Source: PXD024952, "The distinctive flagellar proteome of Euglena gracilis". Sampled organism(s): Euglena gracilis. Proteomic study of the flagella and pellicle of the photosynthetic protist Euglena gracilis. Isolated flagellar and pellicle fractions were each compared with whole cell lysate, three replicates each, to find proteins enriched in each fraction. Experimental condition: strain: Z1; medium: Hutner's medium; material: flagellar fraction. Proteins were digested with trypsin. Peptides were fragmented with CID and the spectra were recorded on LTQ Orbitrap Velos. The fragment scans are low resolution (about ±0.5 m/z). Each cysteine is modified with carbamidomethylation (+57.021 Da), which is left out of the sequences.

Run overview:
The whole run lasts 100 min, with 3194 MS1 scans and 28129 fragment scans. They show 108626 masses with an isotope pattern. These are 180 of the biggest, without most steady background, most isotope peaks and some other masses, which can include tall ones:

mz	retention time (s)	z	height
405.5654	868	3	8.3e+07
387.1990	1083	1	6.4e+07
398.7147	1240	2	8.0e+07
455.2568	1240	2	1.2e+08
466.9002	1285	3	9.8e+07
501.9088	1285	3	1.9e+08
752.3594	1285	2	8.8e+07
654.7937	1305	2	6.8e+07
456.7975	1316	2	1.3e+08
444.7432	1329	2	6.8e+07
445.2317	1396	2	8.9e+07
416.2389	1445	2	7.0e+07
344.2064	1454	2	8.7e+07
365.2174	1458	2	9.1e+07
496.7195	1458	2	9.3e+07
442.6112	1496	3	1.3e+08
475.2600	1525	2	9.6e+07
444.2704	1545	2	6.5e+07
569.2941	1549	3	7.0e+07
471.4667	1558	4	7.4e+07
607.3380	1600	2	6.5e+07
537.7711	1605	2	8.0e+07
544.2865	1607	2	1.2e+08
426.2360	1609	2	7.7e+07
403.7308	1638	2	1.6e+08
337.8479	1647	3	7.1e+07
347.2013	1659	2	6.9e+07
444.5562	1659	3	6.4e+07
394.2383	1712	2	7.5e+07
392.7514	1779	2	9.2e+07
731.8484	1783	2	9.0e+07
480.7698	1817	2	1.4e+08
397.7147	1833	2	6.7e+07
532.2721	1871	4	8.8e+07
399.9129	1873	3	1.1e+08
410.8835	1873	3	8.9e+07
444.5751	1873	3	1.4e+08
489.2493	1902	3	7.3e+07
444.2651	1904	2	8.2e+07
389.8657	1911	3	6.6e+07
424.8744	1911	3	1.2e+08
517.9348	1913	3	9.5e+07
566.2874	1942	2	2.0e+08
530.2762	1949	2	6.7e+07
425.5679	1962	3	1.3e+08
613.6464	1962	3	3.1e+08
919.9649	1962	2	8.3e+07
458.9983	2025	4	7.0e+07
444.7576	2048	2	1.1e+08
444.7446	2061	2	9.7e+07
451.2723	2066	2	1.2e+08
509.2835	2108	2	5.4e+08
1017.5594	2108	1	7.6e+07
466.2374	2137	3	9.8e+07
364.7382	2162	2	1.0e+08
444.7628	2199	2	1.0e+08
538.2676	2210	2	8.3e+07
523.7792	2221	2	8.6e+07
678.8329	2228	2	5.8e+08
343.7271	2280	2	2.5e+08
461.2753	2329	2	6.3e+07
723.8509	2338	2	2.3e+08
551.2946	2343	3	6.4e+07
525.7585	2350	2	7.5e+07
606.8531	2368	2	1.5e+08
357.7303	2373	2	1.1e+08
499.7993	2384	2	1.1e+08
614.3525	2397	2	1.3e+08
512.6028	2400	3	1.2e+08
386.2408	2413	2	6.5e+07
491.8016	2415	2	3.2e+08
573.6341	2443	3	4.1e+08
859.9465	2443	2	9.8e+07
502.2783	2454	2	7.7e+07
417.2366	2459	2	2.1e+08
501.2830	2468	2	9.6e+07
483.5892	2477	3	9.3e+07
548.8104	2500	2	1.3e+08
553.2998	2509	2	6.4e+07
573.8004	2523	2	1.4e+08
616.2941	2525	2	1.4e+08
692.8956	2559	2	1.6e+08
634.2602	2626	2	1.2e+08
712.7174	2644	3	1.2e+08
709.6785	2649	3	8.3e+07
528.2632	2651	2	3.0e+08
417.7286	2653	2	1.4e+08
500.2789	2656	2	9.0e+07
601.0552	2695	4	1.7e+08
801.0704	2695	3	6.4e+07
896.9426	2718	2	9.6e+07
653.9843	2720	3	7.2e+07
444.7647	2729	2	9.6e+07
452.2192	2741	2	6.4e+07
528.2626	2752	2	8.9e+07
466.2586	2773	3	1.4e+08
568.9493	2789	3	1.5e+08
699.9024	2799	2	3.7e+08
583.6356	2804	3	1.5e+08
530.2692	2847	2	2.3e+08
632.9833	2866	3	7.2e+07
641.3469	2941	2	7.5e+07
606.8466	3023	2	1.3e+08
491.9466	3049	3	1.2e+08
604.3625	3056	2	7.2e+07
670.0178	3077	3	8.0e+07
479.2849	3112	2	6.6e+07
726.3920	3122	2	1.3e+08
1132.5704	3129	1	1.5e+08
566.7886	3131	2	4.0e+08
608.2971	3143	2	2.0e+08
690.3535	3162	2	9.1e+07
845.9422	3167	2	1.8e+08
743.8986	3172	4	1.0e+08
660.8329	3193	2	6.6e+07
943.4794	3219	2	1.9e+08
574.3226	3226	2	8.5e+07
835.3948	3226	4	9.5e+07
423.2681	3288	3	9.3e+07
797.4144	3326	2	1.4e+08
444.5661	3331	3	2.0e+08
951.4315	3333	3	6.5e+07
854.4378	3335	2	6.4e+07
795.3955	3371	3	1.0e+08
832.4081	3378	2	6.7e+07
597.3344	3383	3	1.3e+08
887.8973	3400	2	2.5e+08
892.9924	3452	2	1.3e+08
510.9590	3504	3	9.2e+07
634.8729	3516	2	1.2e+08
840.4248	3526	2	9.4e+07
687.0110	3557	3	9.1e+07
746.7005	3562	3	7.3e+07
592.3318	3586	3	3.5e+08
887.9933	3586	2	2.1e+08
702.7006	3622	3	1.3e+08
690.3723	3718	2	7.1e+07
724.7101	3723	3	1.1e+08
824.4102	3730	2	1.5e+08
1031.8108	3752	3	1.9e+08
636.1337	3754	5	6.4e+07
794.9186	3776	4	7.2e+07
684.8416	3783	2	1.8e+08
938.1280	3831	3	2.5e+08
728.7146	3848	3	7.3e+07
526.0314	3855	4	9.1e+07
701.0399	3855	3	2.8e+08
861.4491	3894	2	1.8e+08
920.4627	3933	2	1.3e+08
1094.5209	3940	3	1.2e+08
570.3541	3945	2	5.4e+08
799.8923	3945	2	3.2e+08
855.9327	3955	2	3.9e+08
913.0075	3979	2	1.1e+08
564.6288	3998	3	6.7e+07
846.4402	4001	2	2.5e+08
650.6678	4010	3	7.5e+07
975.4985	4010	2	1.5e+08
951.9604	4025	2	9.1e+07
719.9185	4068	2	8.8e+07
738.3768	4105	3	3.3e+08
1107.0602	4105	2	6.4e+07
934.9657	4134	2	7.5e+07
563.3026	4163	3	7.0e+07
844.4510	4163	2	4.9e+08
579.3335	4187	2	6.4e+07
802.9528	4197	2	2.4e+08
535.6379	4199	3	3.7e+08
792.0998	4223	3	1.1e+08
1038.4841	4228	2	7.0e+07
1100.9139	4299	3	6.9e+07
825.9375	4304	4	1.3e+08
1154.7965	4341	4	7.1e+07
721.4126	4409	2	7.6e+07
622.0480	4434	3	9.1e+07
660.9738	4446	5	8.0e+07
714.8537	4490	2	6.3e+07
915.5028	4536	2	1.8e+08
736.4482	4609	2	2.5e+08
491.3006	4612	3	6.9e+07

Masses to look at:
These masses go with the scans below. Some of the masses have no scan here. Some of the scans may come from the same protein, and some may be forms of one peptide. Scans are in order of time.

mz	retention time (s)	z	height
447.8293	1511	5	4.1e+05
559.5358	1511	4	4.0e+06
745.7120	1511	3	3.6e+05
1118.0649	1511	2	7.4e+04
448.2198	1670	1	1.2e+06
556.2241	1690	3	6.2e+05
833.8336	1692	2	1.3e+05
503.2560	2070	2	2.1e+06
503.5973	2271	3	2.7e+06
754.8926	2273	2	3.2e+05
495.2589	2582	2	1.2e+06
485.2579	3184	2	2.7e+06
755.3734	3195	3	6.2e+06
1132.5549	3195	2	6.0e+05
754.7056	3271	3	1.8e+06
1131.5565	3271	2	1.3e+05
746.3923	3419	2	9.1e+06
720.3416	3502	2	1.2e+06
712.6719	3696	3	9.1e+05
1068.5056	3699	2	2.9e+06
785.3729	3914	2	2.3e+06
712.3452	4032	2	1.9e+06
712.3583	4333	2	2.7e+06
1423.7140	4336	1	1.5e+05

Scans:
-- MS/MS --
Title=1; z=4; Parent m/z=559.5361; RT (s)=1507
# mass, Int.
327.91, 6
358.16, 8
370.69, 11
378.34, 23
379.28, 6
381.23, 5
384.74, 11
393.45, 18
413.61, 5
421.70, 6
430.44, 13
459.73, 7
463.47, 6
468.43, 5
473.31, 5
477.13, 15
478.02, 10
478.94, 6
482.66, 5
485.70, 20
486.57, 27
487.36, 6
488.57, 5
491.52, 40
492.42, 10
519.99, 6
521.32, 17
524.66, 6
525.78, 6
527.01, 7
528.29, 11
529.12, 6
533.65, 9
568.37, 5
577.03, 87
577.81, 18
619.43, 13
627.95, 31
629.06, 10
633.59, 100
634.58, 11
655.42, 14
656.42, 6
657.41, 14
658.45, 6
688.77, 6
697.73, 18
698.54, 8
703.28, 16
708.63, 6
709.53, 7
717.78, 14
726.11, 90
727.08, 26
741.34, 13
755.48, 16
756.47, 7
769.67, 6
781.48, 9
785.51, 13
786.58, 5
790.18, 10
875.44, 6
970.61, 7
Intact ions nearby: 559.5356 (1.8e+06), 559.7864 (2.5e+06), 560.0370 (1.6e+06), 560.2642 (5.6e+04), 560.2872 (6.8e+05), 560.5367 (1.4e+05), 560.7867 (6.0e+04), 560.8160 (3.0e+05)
Call: KHDYLQGQIGNPEGPDKPNK (prob. 99%)
Source protein: fructose-bisphosphate aldolase (alc, Q42729, Euglena gracilis)
Marked peaks:
m/z 633.59: y12++
m/z 726.11: y14++
m/z 577.03: y11++
m/z 491.52: y9++
m/z 627.95: b11++
m/z 486.57: y4
m/z 378.34: y7++
m/z 393.45: b6++
m/z 697.73: y13++
m/z 755.48: y7
m/z 703.28: y19+++
m/z 657.41: b5
m/z 785.51: b6
m/z 741.34: b13++
m/z 790.18: y15++
m/z 358.16: y3
m/z 756.47: y7 isotope
m/z 970.61: b8
m/z 769.67: b14++
m/z 658.45: b5 isotope
m/z 786.58: b6 isotope
m/z 468.43: y4-H2O
m/z 381.23: b3

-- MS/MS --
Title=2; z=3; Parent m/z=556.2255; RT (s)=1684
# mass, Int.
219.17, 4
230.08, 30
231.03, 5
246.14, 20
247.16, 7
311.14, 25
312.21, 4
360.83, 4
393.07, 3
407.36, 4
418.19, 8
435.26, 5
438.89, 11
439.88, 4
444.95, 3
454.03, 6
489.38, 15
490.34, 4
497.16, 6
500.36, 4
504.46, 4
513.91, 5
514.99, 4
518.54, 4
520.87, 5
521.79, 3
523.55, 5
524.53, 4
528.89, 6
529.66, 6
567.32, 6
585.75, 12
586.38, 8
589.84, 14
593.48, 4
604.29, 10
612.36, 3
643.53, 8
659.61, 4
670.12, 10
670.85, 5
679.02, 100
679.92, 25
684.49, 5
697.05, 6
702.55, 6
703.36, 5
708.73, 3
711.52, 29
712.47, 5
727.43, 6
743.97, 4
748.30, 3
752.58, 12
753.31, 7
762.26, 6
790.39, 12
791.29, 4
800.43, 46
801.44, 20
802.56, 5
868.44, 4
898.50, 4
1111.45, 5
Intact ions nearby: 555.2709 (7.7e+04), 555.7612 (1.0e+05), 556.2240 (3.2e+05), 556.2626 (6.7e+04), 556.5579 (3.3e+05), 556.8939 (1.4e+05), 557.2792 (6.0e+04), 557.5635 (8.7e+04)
Call: YM[Oxidation]ADNHEWDAGDAR (prob. 99%)
Source protein: Elongation factor 2 (EF2, Q9M655, Euglena gracilis)
Marked peaks:
m/z 679.02: y12++
m/z 711.52: b12++
m/z 311.14: b2
m/z 246.14: y2
m/z 489.38: y5
m/z 589.84: b9++
m/z 585.75: y10++
m/z 790.39: y7
m/z 752.58: y13++
m/z 604.29: y6
m/z 643.53: y11++
m/z 418.19: y4
m/z 528.89: y9++
m/z 497.16: b4
m/z 490.34: y5 isotope
m/z 791.29: y7 isotope
m/z 748.30: b6

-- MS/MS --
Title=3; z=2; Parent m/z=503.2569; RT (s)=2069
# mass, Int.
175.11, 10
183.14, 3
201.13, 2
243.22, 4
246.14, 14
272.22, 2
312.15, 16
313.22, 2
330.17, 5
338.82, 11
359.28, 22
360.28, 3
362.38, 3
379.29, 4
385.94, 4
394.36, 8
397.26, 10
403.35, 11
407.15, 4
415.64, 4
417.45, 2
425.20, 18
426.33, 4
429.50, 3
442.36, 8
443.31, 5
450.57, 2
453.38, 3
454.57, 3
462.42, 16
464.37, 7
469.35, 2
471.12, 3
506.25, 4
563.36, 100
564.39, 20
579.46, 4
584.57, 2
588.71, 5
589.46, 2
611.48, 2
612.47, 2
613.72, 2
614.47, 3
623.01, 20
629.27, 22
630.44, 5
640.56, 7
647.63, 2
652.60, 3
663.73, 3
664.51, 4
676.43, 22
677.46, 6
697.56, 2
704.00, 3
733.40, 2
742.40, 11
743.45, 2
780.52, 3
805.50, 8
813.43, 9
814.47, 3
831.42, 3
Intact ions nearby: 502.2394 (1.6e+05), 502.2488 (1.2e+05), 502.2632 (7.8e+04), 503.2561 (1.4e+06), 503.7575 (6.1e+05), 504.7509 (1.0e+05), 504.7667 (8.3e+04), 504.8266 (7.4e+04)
Call: EAELGM[Oxidation]LAR (prob. 99%)
Source protein: fructose-bisphosphate aldolase (alc, Q42729, Euglena gracilis)
Marked peaks:
m/z 563.36: y5
m/z 676.43: y6
m/z 359.28: y3
m/z 629.27: b6-H2O
m/z 564.39: y5 isotope
m/z 425.20: b4-H2O
m/z 312.15: b3-H2O
m/z 246.14: y2
m/z 338.82: y6++
m/z 742.40: b7-H2O
m/z 403.35: y7++
m/z 175.11: y1
m/z 813.43: b8-H2O
m/z 805.50: y7
m/z 394.36: y7-H2O++
m/z 677.46: y6 isotope
m/z 330.17: b3
m/z 630.44: b6-H2O isotope
m/z 506.25: y4
m/z 426.33: b4-H2O isotope
m/z 831.42: b8
m/z 814.47: b8-H2O isotope
m/z 183.14: b2-H2O
m/z 360.28: y3 isotope
m/z 743.45: b7-H2O isotope
m/z 201.13: b2

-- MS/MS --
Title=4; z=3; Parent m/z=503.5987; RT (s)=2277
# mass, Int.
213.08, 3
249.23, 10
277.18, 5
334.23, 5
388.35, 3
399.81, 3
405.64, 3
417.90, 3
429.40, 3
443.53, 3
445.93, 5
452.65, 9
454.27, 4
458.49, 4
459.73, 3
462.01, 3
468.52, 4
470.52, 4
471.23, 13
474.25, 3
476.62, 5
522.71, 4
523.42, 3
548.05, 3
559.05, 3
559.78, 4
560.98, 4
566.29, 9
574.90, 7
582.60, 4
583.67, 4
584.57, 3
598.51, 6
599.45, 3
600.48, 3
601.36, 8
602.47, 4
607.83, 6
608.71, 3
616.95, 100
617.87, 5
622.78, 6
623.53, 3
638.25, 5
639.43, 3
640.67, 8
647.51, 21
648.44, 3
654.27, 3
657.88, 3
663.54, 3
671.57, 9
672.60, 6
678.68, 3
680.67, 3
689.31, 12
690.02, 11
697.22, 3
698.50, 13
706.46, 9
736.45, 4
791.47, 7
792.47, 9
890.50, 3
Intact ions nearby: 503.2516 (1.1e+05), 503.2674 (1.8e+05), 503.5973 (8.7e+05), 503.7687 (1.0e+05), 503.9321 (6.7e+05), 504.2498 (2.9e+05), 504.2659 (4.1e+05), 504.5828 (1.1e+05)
Call: LYTSSEQVFAVHK (prob. 99%)
Source protein: fructose-bisphosphate aldolase (alc, Q42729, Euglena gracilis)
Marked peaks:
m/z 616.95: y11++
m/z 698.50: y12++
m/z 689.31: y12-H2O++
m/z 249.23: a2
m/z 566.29: y10++
m/z 601.36: y5
m/z 277.18: b2
m/z 454.27: y4
m/z 602.47: y5 isotope

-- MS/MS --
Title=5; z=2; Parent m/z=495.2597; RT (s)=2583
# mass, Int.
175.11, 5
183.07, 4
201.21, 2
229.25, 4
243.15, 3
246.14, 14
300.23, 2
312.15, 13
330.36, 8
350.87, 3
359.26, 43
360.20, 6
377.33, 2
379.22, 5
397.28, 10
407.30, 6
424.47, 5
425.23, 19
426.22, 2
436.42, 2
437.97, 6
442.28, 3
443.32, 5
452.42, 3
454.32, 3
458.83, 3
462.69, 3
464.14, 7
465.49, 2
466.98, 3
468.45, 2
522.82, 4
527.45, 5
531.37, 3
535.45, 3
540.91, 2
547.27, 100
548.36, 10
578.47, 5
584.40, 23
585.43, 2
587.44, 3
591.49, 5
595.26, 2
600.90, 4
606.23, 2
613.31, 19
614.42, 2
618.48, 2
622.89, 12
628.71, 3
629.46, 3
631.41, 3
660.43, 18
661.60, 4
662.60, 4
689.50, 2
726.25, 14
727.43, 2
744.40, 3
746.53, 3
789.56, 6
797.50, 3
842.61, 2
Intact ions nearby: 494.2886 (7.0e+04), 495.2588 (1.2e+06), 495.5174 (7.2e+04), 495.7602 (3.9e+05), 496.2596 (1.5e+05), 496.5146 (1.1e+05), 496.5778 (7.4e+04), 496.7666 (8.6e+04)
Compared with scan 3, the neutral mass is about 15.99 Da lighter. Recurring here: that scan's b2, y1, y2 and y3. Shifted by that mass: scan 3's y5 to 547.27, y6 to 660.43, y7 to 789.56.
Call: EAELGMLAR (prob. 99%)
Source protein: fructose-bisphosphate aldolase (alc, Q42729, Euglena gracilis)
Marked peaks:
m/z 547.27: y5
m/z 359.26: y3
m/z 425.23: b4-H2O
m/z 613.31: b6-H2O
m/z 660.43: y6
m/z 726.25: b7-H2O
m/z 246.14: y2
m/z 312.15: b3-H2O
m/z 548.36: y5 isotope
m/z 360.20: y3 isotope
m/z 789.56: y7
m/z 175.11: y1
m/z 443.32: b4
m/z 183.07: b2-H2O
m/z 661.60: y6 isotope
m/z 631.41: b6
m/z 744.40: b7
m/z 797.50: b8-H2O
m/z 614.42: b6-H2O isotope
m/z 426.22: b4-H2O isotope
m/z 727.43: b7-H2O isotope
m/z 201.21: b2

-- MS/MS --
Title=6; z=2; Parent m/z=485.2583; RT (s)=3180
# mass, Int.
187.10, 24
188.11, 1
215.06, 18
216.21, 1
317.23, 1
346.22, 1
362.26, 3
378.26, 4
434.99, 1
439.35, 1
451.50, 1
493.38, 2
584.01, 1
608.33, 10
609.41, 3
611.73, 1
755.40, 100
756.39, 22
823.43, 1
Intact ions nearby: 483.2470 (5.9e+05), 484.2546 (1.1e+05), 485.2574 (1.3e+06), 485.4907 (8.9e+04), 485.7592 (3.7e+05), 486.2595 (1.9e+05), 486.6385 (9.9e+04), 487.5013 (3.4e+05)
Call: TLFDFAQK (prob. 99%)
Source protein: fructose-bisphosphate aldolase (alc, Q42729, Euglena gracilis)
Marked peaks:
m/z 755.40: y6
m/z 187.10: a2
m/z 756.39: y6 isotope
m/z 215.06: b2
m/z 608.33: y5
m/z 378.26: y6++
m/z 609.41: y5 isotope
m/z 362.26: b3
m/z 346.22: y3
m/z 823.43: b7

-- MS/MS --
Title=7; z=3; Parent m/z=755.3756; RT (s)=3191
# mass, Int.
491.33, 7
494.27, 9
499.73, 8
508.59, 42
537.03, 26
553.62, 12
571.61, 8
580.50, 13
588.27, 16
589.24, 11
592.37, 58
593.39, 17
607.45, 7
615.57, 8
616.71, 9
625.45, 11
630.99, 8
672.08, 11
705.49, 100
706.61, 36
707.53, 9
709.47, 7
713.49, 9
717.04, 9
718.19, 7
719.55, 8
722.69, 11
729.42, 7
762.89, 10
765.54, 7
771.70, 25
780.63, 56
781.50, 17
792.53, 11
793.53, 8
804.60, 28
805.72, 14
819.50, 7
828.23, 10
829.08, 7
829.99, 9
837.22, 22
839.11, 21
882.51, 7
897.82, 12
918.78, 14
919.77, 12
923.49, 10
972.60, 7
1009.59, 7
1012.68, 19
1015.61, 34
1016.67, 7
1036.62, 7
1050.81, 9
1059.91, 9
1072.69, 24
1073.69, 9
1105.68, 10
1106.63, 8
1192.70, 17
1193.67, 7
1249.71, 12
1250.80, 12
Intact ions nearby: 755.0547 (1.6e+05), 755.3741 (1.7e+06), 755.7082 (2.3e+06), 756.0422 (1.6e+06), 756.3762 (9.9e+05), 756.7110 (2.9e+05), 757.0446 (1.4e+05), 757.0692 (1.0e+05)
Call: KIWCFGPDTSGPNVITDQTK (prob. 99%)
Source protein: Elongation factor 2 (EF2, Q9M655, Euglena gracilis)
Marked peaks:
m/z 705.49: y6
m/z 592.37: y5
m/z 780.63: b14++
m/z 508.59: y9++
m/z 706.61: y6 isotope
m/z 1015.61: y9
m/z 804.60: y7
m/z 537.03: y10++
m/z 1072.69: y10
m/z 837.22: b15++
m/z 839.11: y16++
m/z 1192.70: b10
m/z 593.39: y5 isotope
m/z 805.72: y7 isotope
m/z 580.50: y11++
m/z 1249.71: b11
m/z 553.62: b9++
m/z 1250.80: b11 isotope
m/z 625.45: b11++
m/z 792.53: b6
m/z 1105.68: b9
m/z 1073.69: y10 isotope
m/z 1059.91: b19++ or y19-H2O++
m/z 1106.63: b9 isotope
m/z 630.99: y12++
m/z 765.54: y15++
m/z 1193.67: b10 isotope
m/z 1016.67: y9 isotope
m/z 491.33: y4

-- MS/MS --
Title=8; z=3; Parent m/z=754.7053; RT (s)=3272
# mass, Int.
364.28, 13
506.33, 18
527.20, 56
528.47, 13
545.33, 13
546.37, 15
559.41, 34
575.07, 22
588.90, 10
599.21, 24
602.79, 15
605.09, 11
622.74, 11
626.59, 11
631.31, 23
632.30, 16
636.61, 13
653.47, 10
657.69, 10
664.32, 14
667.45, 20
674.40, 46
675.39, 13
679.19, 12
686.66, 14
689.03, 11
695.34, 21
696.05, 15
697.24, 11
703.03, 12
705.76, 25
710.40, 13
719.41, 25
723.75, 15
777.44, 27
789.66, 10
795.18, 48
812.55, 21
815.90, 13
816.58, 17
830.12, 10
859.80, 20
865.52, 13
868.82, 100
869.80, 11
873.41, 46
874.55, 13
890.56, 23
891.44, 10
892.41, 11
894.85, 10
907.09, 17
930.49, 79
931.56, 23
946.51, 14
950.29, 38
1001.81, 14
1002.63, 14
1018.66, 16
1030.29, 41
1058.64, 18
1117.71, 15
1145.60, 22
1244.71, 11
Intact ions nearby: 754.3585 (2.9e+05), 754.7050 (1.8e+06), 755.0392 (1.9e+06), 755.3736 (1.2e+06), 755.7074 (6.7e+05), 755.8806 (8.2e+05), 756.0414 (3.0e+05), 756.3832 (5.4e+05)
Call: DTHNPVIIQVSQGGAAFYCGK (prob. 99%)
Source protein: fructose-bisphosphate aldolase (alc, Q42729, Euglena gracilis)
Marked peaks:
m/z 868.82: b17++
m/z 930.49: y9
m/z 527.20: y4
m/z 795.18: b16++
m/z 674.40: y5
m/z 873.41: y8
m/z 1030.29: b19++
m/z 950.29: b18++
m/z 559.41: b10++
m/z 777.44: b7
m/z 931.56: y9 isotope
m/z 890.56: b8
m/z 1145.60: y11
m/z 695.34: b13++
m/z 1058.64: y10 or b20++
m/z 816.58: y7
m/z 1018.66: b9
m/z 1117.71: b10
m/z 664.32: b6
m/z 675.39: y5 isotope
m/z 364.28: y3
m/z 874.55: y8 isotope
m/z 1244.71: y12
m/z 891.44: b8 isotope

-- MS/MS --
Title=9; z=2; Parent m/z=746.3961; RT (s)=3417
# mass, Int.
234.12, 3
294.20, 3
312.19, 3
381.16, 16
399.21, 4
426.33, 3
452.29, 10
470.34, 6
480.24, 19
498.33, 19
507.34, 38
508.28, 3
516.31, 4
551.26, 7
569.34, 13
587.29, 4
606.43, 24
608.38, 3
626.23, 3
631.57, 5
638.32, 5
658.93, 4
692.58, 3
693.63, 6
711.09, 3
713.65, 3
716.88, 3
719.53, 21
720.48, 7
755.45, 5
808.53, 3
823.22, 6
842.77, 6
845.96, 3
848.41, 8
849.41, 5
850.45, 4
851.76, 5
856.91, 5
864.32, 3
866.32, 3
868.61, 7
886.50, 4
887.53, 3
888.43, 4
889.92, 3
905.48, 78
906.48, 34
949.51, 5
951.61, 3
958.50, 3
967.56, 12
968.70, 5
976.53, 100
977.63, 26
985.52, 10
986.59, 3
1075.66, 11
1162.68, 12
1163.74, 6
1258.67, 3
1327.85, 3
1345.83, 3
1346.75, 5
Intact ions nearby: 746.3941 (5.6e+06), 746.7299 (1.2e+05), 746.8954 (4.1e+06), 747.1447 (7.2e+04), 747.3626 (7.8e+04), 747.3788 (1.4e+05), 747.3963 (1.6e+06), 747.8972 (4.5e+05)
Call: ETVSVAGELVCLSK (prob. 99%)
Source protein: Elongation factor 2 (EF2, Q9M655, Euglena gracilis)
Marked peaks:
m/z 976.53: y9
m/z 905.48: y8
m/z 507.34: y4
m/z 906.48: y8 isotope
m/z 977.63: y9 isotope
m/z 606.43: y5
m/z 719.53: y6
m/z 498.33: b5-H2O
m/z 569.34: b6-H2O
m/z 967.56: b10-H2O
m/z 1162.68: y11
m/z 1075.66: y10
m/z 985.52: b10
m/z 848.41: y7
m/z 868.61: b9-H2O
m/z 720.48: y6 isotope
m/z 1163.74: y11 isotope
m/z 968.70: b10-H2O isotope
m/z 631.57: y12++
m/z 755.45: b8-H2O
m/z 849.41: y7 isotope
m/z 587.29: b6
m/z 888.43: y8-NH3
m/z 516.31: b5
m/z 886.50: b9
m/z 399.21: b4-H2O
m/z 1327.85: b13-H2O
m/z 312.19: b3-H2O
m/z 1258.67: b12
m/z 508.28: y4 isotope
m/z 986.59: b10 isotope
m/z 958.50: y9-H2O
m/z 234.12: y2

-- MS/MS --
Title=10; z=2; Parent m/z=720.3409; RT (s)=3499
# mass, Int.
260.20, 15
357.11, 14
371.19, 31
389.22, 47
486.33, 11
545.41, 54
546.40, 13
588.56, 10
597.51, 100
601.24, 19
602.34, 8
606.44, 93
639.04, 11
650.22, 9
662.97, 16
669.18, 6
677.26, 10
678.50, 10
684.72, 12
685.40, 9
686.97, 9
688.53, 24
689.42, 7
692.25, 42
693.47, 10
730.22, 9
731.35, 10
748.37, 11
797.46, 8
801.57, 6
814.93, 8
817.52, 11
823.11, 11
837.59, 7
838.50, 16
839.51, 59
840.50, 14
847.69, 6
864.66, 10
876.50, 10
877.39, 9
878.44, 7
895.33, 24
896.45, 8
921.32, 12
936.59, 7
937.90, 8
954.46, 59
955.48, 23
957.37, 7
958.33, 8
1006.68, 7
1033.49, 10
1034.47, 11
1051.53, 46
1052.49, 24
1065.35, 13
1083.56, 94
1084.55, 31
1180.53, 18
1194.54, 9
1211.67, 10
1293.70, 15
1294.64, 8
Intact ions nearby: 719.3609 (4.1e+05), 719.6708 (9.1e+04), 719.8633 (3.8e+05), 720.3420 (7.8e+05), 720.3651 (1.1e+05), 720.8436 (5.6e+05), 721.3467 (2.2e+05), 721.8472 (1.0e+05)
Call: DLQEDFM[Oxidation]GVELK (prob. 99%)
Source protein: Elongation factor 2 (EF2, Q9M655, Euglena gracilis)
Marked peaks:
m/z 597.51: y10-H2O++
m/z 1083.56: y9
m/z 606.44: y10++
m/z 954.46: y8
m/z 839.51: y7
m/z 545.41: y5
m/z 389.22: y3
m/z 1051.53: b9
m/z 692.25: y6
m/z 1084.55: y9 isotope
m/z 371.19: y3-H2O
m/z 895.33: b7
m/z 1052.49: b9 isotope
m/z 955.48: y8 isotope
m/z 601.24: b5
m/z 1180.53: b10
m/z 662.97: y11++
m/z 1293.70: b11
m/z 260.20: y2
m/z 840.50: y7 isotope
m/z 357.11: b3
m/z 546.40: y5 isotope
m/z 748.37: b6
m/z 1034.47: b9-NH3
m/z 486.33: b4
m/z 1033.49: b9-H2O
m/z 731.35: b6-NH3
m/z 1211.67: y10
m/z 730.22: b6-H2O
m/z 1194.54: y10-NH3
m/z 1294.64: b11 isotope
m/z 602.34: b5 isotope
m/z 896.45: b7 isotope
m/z 936.59: y8-H2O

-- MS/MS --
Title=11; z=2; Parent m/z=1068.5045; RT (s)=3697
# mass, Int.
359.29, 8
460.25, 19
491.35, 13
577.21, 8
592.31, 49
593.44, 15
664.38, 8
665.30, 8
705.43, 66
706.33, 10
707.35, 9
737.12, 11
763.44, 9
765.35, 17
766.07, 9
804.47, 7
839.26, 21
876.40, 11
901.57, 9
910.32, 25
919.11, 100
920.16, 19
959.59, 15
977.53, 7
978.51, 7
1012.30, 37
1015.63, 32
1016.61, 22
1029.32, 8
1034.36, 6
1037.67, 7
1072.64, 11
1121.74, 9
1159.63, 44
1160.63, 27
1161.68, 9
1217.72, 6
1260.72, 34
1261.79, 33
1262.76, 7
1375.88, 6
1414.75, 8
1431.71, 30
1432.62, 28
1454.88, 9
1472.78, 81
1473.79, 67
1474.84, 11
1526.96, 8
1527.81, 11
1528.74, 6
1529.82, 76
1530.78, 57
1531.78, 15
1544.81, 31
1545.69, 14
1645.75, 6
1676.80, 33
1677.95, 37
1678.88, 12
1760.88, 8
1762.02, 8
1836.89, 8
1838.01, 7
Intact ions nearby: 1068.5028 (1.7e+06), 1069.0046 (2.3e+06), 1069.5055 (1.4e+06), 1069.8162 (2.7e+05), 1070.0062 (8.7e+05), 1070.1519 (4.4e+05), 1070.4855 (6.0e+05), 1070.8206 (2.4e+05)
Relative to scan 7, the neutral mass is about 128.11 Da lighter. Shared peaks include scan 7's y4, y5, y6, y7, y9, y10, y15++ and y16++. Shifted by that mass: that scan's b6 to 664.38 (b5 here), b9 to 977.53 (b8 here).
Call: IWCFGPDTSGPNVITDQTK (prob. 99%)
Source protein: Elongation factor 2 (EF2, Q9M655, Euglena gracilis)
Marked peaks:
m/z 919.11: y17++
m/z 1472.78: y14
m/z 1529.82: y15
m/z 1473.79: y14 isotope
m/z 705.43: y6
m/z 1530.78: y15 isotope
m/z 592.31: y5
m/z 1159.63: y11
m/z 1012.30: y18++
m/z 1677.95: y16 isotope
m/z 1260.72: y12
m/z 1676.80: y16
m/z 1261.79: y12 isotope
m/z 1015.63: y9
m/z 1544.81: b14
m/z 1431.71: b13
m/z 1432.62: b13 isotope
m/z 1160.63: y11 isotope
m/z 1016.61: y9 isotope
m/z 839.26: y16++
m/z 460.25: b3
m/z 765.35: y15++
m/z 959.59: b8-H2O
m/z 593.44: y5 isotope
m/z 1545.69: b14 isotope
m/z 491.35: y4
m/z 876.40: b7
m/z 1072.64: y10
m/z 737.12: y14++
m/z 1527.81: b14-NH3
m/z 706.33: y6 isotope
m/z 901.57: y8-NH3
m/z 359.29: y3-NH3
m/z 1762.02: b16 isotope
m/z 664.38: b5
m/z 1836.89: y17
m/z 1414.75: b13-NH3
m/z 1760.88: b16
m/z 1838.01: y17 isotope
m/z 977.53: b8
m/z 804.47: y7
m/z 1375.88: y13
m/z 1645.75: b15
m/z 1528.74: b14-NH3 isotope

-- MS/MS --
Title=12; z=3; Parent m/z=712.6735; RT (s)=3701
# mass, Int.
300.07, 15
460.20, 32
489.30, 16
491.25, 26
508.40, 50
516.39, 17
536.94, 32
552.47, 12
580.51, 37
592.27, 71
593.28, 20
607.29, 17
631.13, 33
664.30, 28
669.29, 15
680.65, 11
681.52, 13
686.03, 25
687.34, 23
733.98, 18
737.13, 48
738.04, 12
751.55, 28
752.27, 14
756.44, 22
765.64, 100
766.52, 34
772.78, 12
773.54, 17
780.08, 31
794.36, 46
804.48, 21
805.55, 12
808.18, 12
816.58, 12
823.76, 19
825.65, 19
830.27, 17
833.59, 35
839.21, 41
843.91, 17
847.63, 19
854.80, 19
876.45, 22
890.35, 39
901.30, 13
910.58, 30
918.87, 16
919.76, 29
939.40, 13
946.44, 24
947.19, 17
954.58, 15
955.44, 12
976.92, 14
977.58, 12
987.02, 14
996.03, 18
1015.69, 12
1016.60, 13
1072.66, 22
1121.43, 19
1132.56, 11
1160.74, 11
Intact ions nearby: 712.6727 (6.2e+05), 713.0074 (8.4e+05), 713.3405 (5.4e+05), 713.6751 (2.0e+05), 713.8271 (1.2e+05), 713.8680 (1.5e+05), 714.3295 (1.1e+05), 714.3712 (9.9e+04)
The same neutral mass as scan 11, at another charge and at about the same time. Recurring here: that scan's y5, y7, y9, y10, y14++, y15++, y16++ and y17++.
Call: IWCFGPDTSGPNVITDQTK (prob. 99%)
Source protein: Elongation factor 2 (EF2, Q9M655, Euglena gracilis)
Marked peaks:
m/z 765.64: y15++
m/z 592.27: y5
m/z 508.40: y9++
m/z 737.13: y14++
m/z 839.21: y16++
m/z 580.51: y11++
m/z 631.13: y12++
m/z 460.20: b3
m/z 536.94: y10++
m/z 664.30: b5
m/z 491.25: y4
m/z 687.34: y6-H2O
m/z 876.45: b7
m/z 1072.66: y10
m/z 804.48: y7
m/z 593.28: y5 isotope
m/z 1121.43: b10
m/z 607.29: b4
m/z 918.87: y17++
m/z 552.47: b10-H2O++
m/z 1015.69: y9
m/z 772.78: b14++
m/z 805.55: y7 isotope

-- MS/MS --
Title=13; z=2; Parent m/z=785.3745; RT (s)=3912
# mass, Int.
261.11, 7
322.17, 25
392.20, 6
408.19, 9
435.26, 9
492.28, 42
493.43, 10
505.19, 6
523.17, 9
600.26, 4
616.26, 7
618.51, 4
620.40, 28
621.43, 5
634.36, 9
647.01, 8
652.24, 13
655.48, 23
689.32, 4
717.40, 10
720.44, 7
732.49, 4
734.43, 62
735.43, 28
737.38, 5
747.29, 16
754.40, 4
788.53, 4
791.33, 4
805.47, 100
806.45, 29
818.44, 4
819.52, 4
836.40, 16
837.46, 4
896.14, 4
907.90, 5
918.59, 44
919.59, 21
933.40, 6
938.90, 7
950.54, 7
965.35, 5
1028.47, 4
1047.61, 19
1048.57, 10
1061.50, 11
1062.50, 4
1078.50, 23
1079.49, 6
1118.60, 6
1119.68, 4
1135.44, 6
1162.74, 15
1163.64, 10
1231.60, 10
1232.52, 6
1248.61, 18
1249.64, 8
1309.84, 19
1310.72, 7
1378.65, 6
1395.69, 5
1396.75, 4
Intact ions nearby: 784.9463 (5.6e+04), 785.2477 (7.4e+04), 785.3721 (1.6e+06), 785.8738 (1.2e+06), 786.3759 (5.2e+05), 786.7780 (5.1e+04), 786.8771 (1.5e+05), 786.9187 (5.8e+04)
Call: unknown

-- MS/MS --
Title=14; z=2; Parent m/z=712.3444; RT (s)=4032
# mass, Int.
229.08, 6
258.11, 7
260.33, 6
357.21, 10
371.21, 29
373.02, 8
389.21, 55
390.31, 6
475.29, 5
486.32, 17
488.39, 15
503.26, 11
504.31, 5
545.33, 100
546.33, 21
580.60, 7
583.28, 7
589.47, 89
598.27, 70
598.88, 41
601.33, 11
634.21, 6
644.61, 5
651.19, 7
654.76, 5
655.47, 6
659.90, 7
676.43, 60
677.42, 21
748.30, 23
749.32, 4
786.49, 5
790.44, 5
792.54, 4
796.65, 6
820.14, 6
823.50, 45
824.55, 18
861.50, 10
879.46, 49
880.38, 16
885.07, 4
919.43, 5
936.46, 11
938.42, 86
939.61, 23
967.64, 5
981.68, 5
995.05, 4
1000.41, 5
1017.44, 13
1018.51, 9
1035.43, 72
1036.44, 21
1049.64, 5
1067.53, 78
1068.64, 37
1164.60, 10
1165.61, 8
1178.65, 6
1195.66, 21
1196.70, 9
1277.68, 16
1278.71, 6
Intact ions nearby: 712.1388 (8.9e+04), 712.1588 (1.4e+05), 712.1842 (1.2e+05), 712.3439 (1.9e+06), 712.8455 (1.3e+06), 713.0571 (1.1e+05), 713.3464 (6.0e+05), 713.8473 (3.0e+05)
Compared with scan 10, this peptide measures about 15.99 Da lighter. The peaks in common include that scan's b3, b4, b5, b6, y2, y3 and y5. Shifted by that mass: that scan's b7 to 879.46, b9 to 1035.43, b10 to 1164.60, b11 to 1277.68, y6 to 676.43.
Call: DLQEDFMGVELK (prob. 99%)
Source protein: Elongation factor 2 (EF2, Q9M655, Euglena gracilis)
Marked peaks:
m/z 545.33: y5
m/z 589.47: y10-H2O++
m/z 938.42: y8
m/z 1067.53: y9
m/z 1035.43: b9
m/z 598.27: y10++
m/z 676.43: y6
m/z 389.21: y3
m/z 879.46: b7
m/z 823.50: y7
m/z 1068.64: y9 isotope
m/z 371.21: y3-H2O
m/z 939.61: y8 isotope
m/z 748.30: b6
m/z 1036.44: b9 isotope
m/z 546.33: y5 isotope
m/z 1195.66: y10
m/z 677.42: y6 isotope
m/z 824.55: y7 isotope
m/z 486.32: b4
m/z 1277.68: b11
m/z 880.38: b7 isotope
m/z 488.39: y4
m/z 1017.44: b9-H2O
m/z 936.46: b8
m/z 601.33: b5
m/z 1164.60: b10
m/z 357.21: b3
m/z 861.50: b7-H2O
m/z 1196.70: y10 isotope
m/z 1165.61: b10 isotope
m/z 583.28: b5-H2O
m/z 1178.65: y10-NH3
m/z 260.33: y2
m/z 229.08: b2
m/z 390.31: y3 isotope
m/z 1278.71: b11 isotope
m/z 1049.64: y9-H2O
m/z 919.43: b8-NH3
m/z 749.32: b6 isotope

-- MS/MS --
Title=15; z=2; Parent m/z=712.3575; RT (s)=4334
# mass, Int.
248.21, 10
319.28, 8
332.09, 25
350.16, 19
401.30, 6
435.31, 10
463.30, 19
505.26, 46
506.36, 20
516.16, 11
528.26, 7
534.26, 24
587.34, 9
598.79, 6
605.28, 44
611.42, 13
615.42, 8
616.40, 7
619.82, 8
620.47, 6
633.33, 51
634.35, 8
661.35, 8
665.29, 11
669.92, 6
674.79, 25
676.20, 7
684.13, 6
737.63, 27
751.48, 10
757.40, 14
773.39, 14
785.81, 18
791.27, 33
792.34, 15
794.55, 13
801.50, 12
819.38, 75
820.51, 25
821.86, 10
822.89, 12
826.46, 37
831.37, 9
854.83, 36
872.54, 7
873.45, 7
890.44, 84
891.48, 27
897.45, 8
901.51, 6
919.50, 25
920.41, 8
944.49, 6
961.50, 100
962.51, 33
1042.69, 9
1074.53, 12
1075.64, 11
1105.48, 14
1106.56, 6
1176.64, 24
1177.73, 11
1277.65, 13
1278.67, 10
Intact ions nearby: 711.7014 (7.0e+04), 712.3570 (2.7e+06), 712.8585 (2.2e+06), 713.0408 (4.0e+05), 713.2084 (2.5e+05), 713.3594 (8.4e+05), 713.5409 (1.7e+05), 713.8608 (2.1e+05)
Call: DSFIAAWQWATK (prob. 99%)
Source protein: Elongation factor 2 (EF2, Q9M655, Euglena gracilis)
Marked peaks:
m/z 961.50: y8
m/z 890.44: y7
m/z 819.38: y6
m/z 633.33: y5
m/z 505.26: y4
m/z 605.28: b6
m/z 791.27: b7
m/z 962.51: y8 isotope
m/z 891.48: y7 isotope
m/z 332.09: b3-H2O
m/z 820.51: y6 isotope
m/z 919.50: b8
m/z 1176.64: b10
m/z 534.26: b5
m/z 506.36: y4 isotope
m/z 350.16: b3
m/z 463.30: b4
m/z 792.34: b7 isotope
m/z 1105.48: b9
m/z 773.39: b7-H2O
m/z 611.42: y10++
m/z 1277.65: b11
m/z 1074.53: y9
m/z 516.16: b5-H2O
m/z 1177.73: b10 isotope
m/z 248.21: y2
m/z 1278.67: b11 isotope
m/z 435.31: a4
m/z 587.34: b6-H2O
m/z 634.35: y5 isotope
m/z 319.28: y3
m/z 920.41: b8 isotope
m/z 615.42: y5-H2O
m/z 872.54: y7-H2O
m/z 944.49: y8-NH3
m/z 401.30: y6-H2O++
m/z 901.51: b8-H2O
m/z 1106.56: b9 isotope

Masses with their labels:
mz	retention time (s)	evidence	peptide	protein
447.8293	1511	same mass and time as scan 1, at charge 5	KHDYLQGQIGNPEGPDKPNK	alc
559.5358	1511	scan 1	KHDYLQGQIGNPEGPDKPNK	alc
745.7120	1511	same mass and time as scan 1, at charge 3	KHDYLQGQIGNPEGPDKPNK	alc
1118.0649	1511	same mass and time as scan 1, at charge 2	KHDYLQGQIGNPEGPDKPNK	alc
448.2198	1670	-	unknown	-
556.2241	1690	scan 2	YM[Oxidation]ADNHEWDAGDAR	EF2
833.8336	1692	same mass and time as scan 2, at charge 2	YM[Oxidation]ADNHEWDAGDAR	EF2
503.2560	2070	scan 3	EAELGM[Oxidation]LAR	alc
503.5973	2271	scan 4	LYTSSEQVFAVHK	alc
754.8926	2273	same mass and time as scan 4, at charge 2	LYTSSEQVFAVHK	alc
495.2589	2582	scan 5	EAELGMLAR	alc
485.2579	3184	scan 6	TLFDFAQK	alc
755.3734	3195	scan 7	KIWCFGPDTSGPNVITDQTK	EF2
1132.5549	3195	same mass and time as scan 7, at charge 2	KIWCFGPDTSGPNVITDQTK	EF2
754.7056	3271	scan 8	DTHNPVIIQVSQGGAAFYCGK	alc
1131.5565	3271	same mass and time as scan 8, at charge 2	DTHNPVIIQVSQGGAAFYCGK	alc
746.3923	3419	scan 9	ETVSVAGELVCLSK	EF2
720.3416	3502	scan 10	DLQEDFM[Oxidation]GVELK	EF2
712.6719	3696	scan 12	IWCFGPDTSGPNVITDQTK	EF2
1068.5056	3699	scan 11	IWCFGPDTSGPNVITDQTK	EF2
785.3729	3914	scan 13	unknown	-
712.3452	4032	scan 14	DLQEDFMGVELK	EF2
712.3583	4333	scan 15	DSFIAAWQWATK	EF2
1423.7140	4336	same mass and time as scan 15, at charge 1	DSFIAAWQWATK	EF2

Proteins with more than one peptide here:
- Scans 1, 3, 4, 5, 6 and 8: 5 peptides of fructose-bisphosphate aldolase (alc, Q42729, Euglena gracilis). These scans cover residues 18-25, 50-70, 192-204, 304-323 and 334-342 of its 363 residues.
- Scans 2, 7, 9, 10, 11, 12, 14 and 15: 6 peptides of Elongation factor 2 (EF2, Q9M655, Euglena gracilis). These scans cover residues 516-527, 537-550, 590-623 and 633-644 of its 789 residues.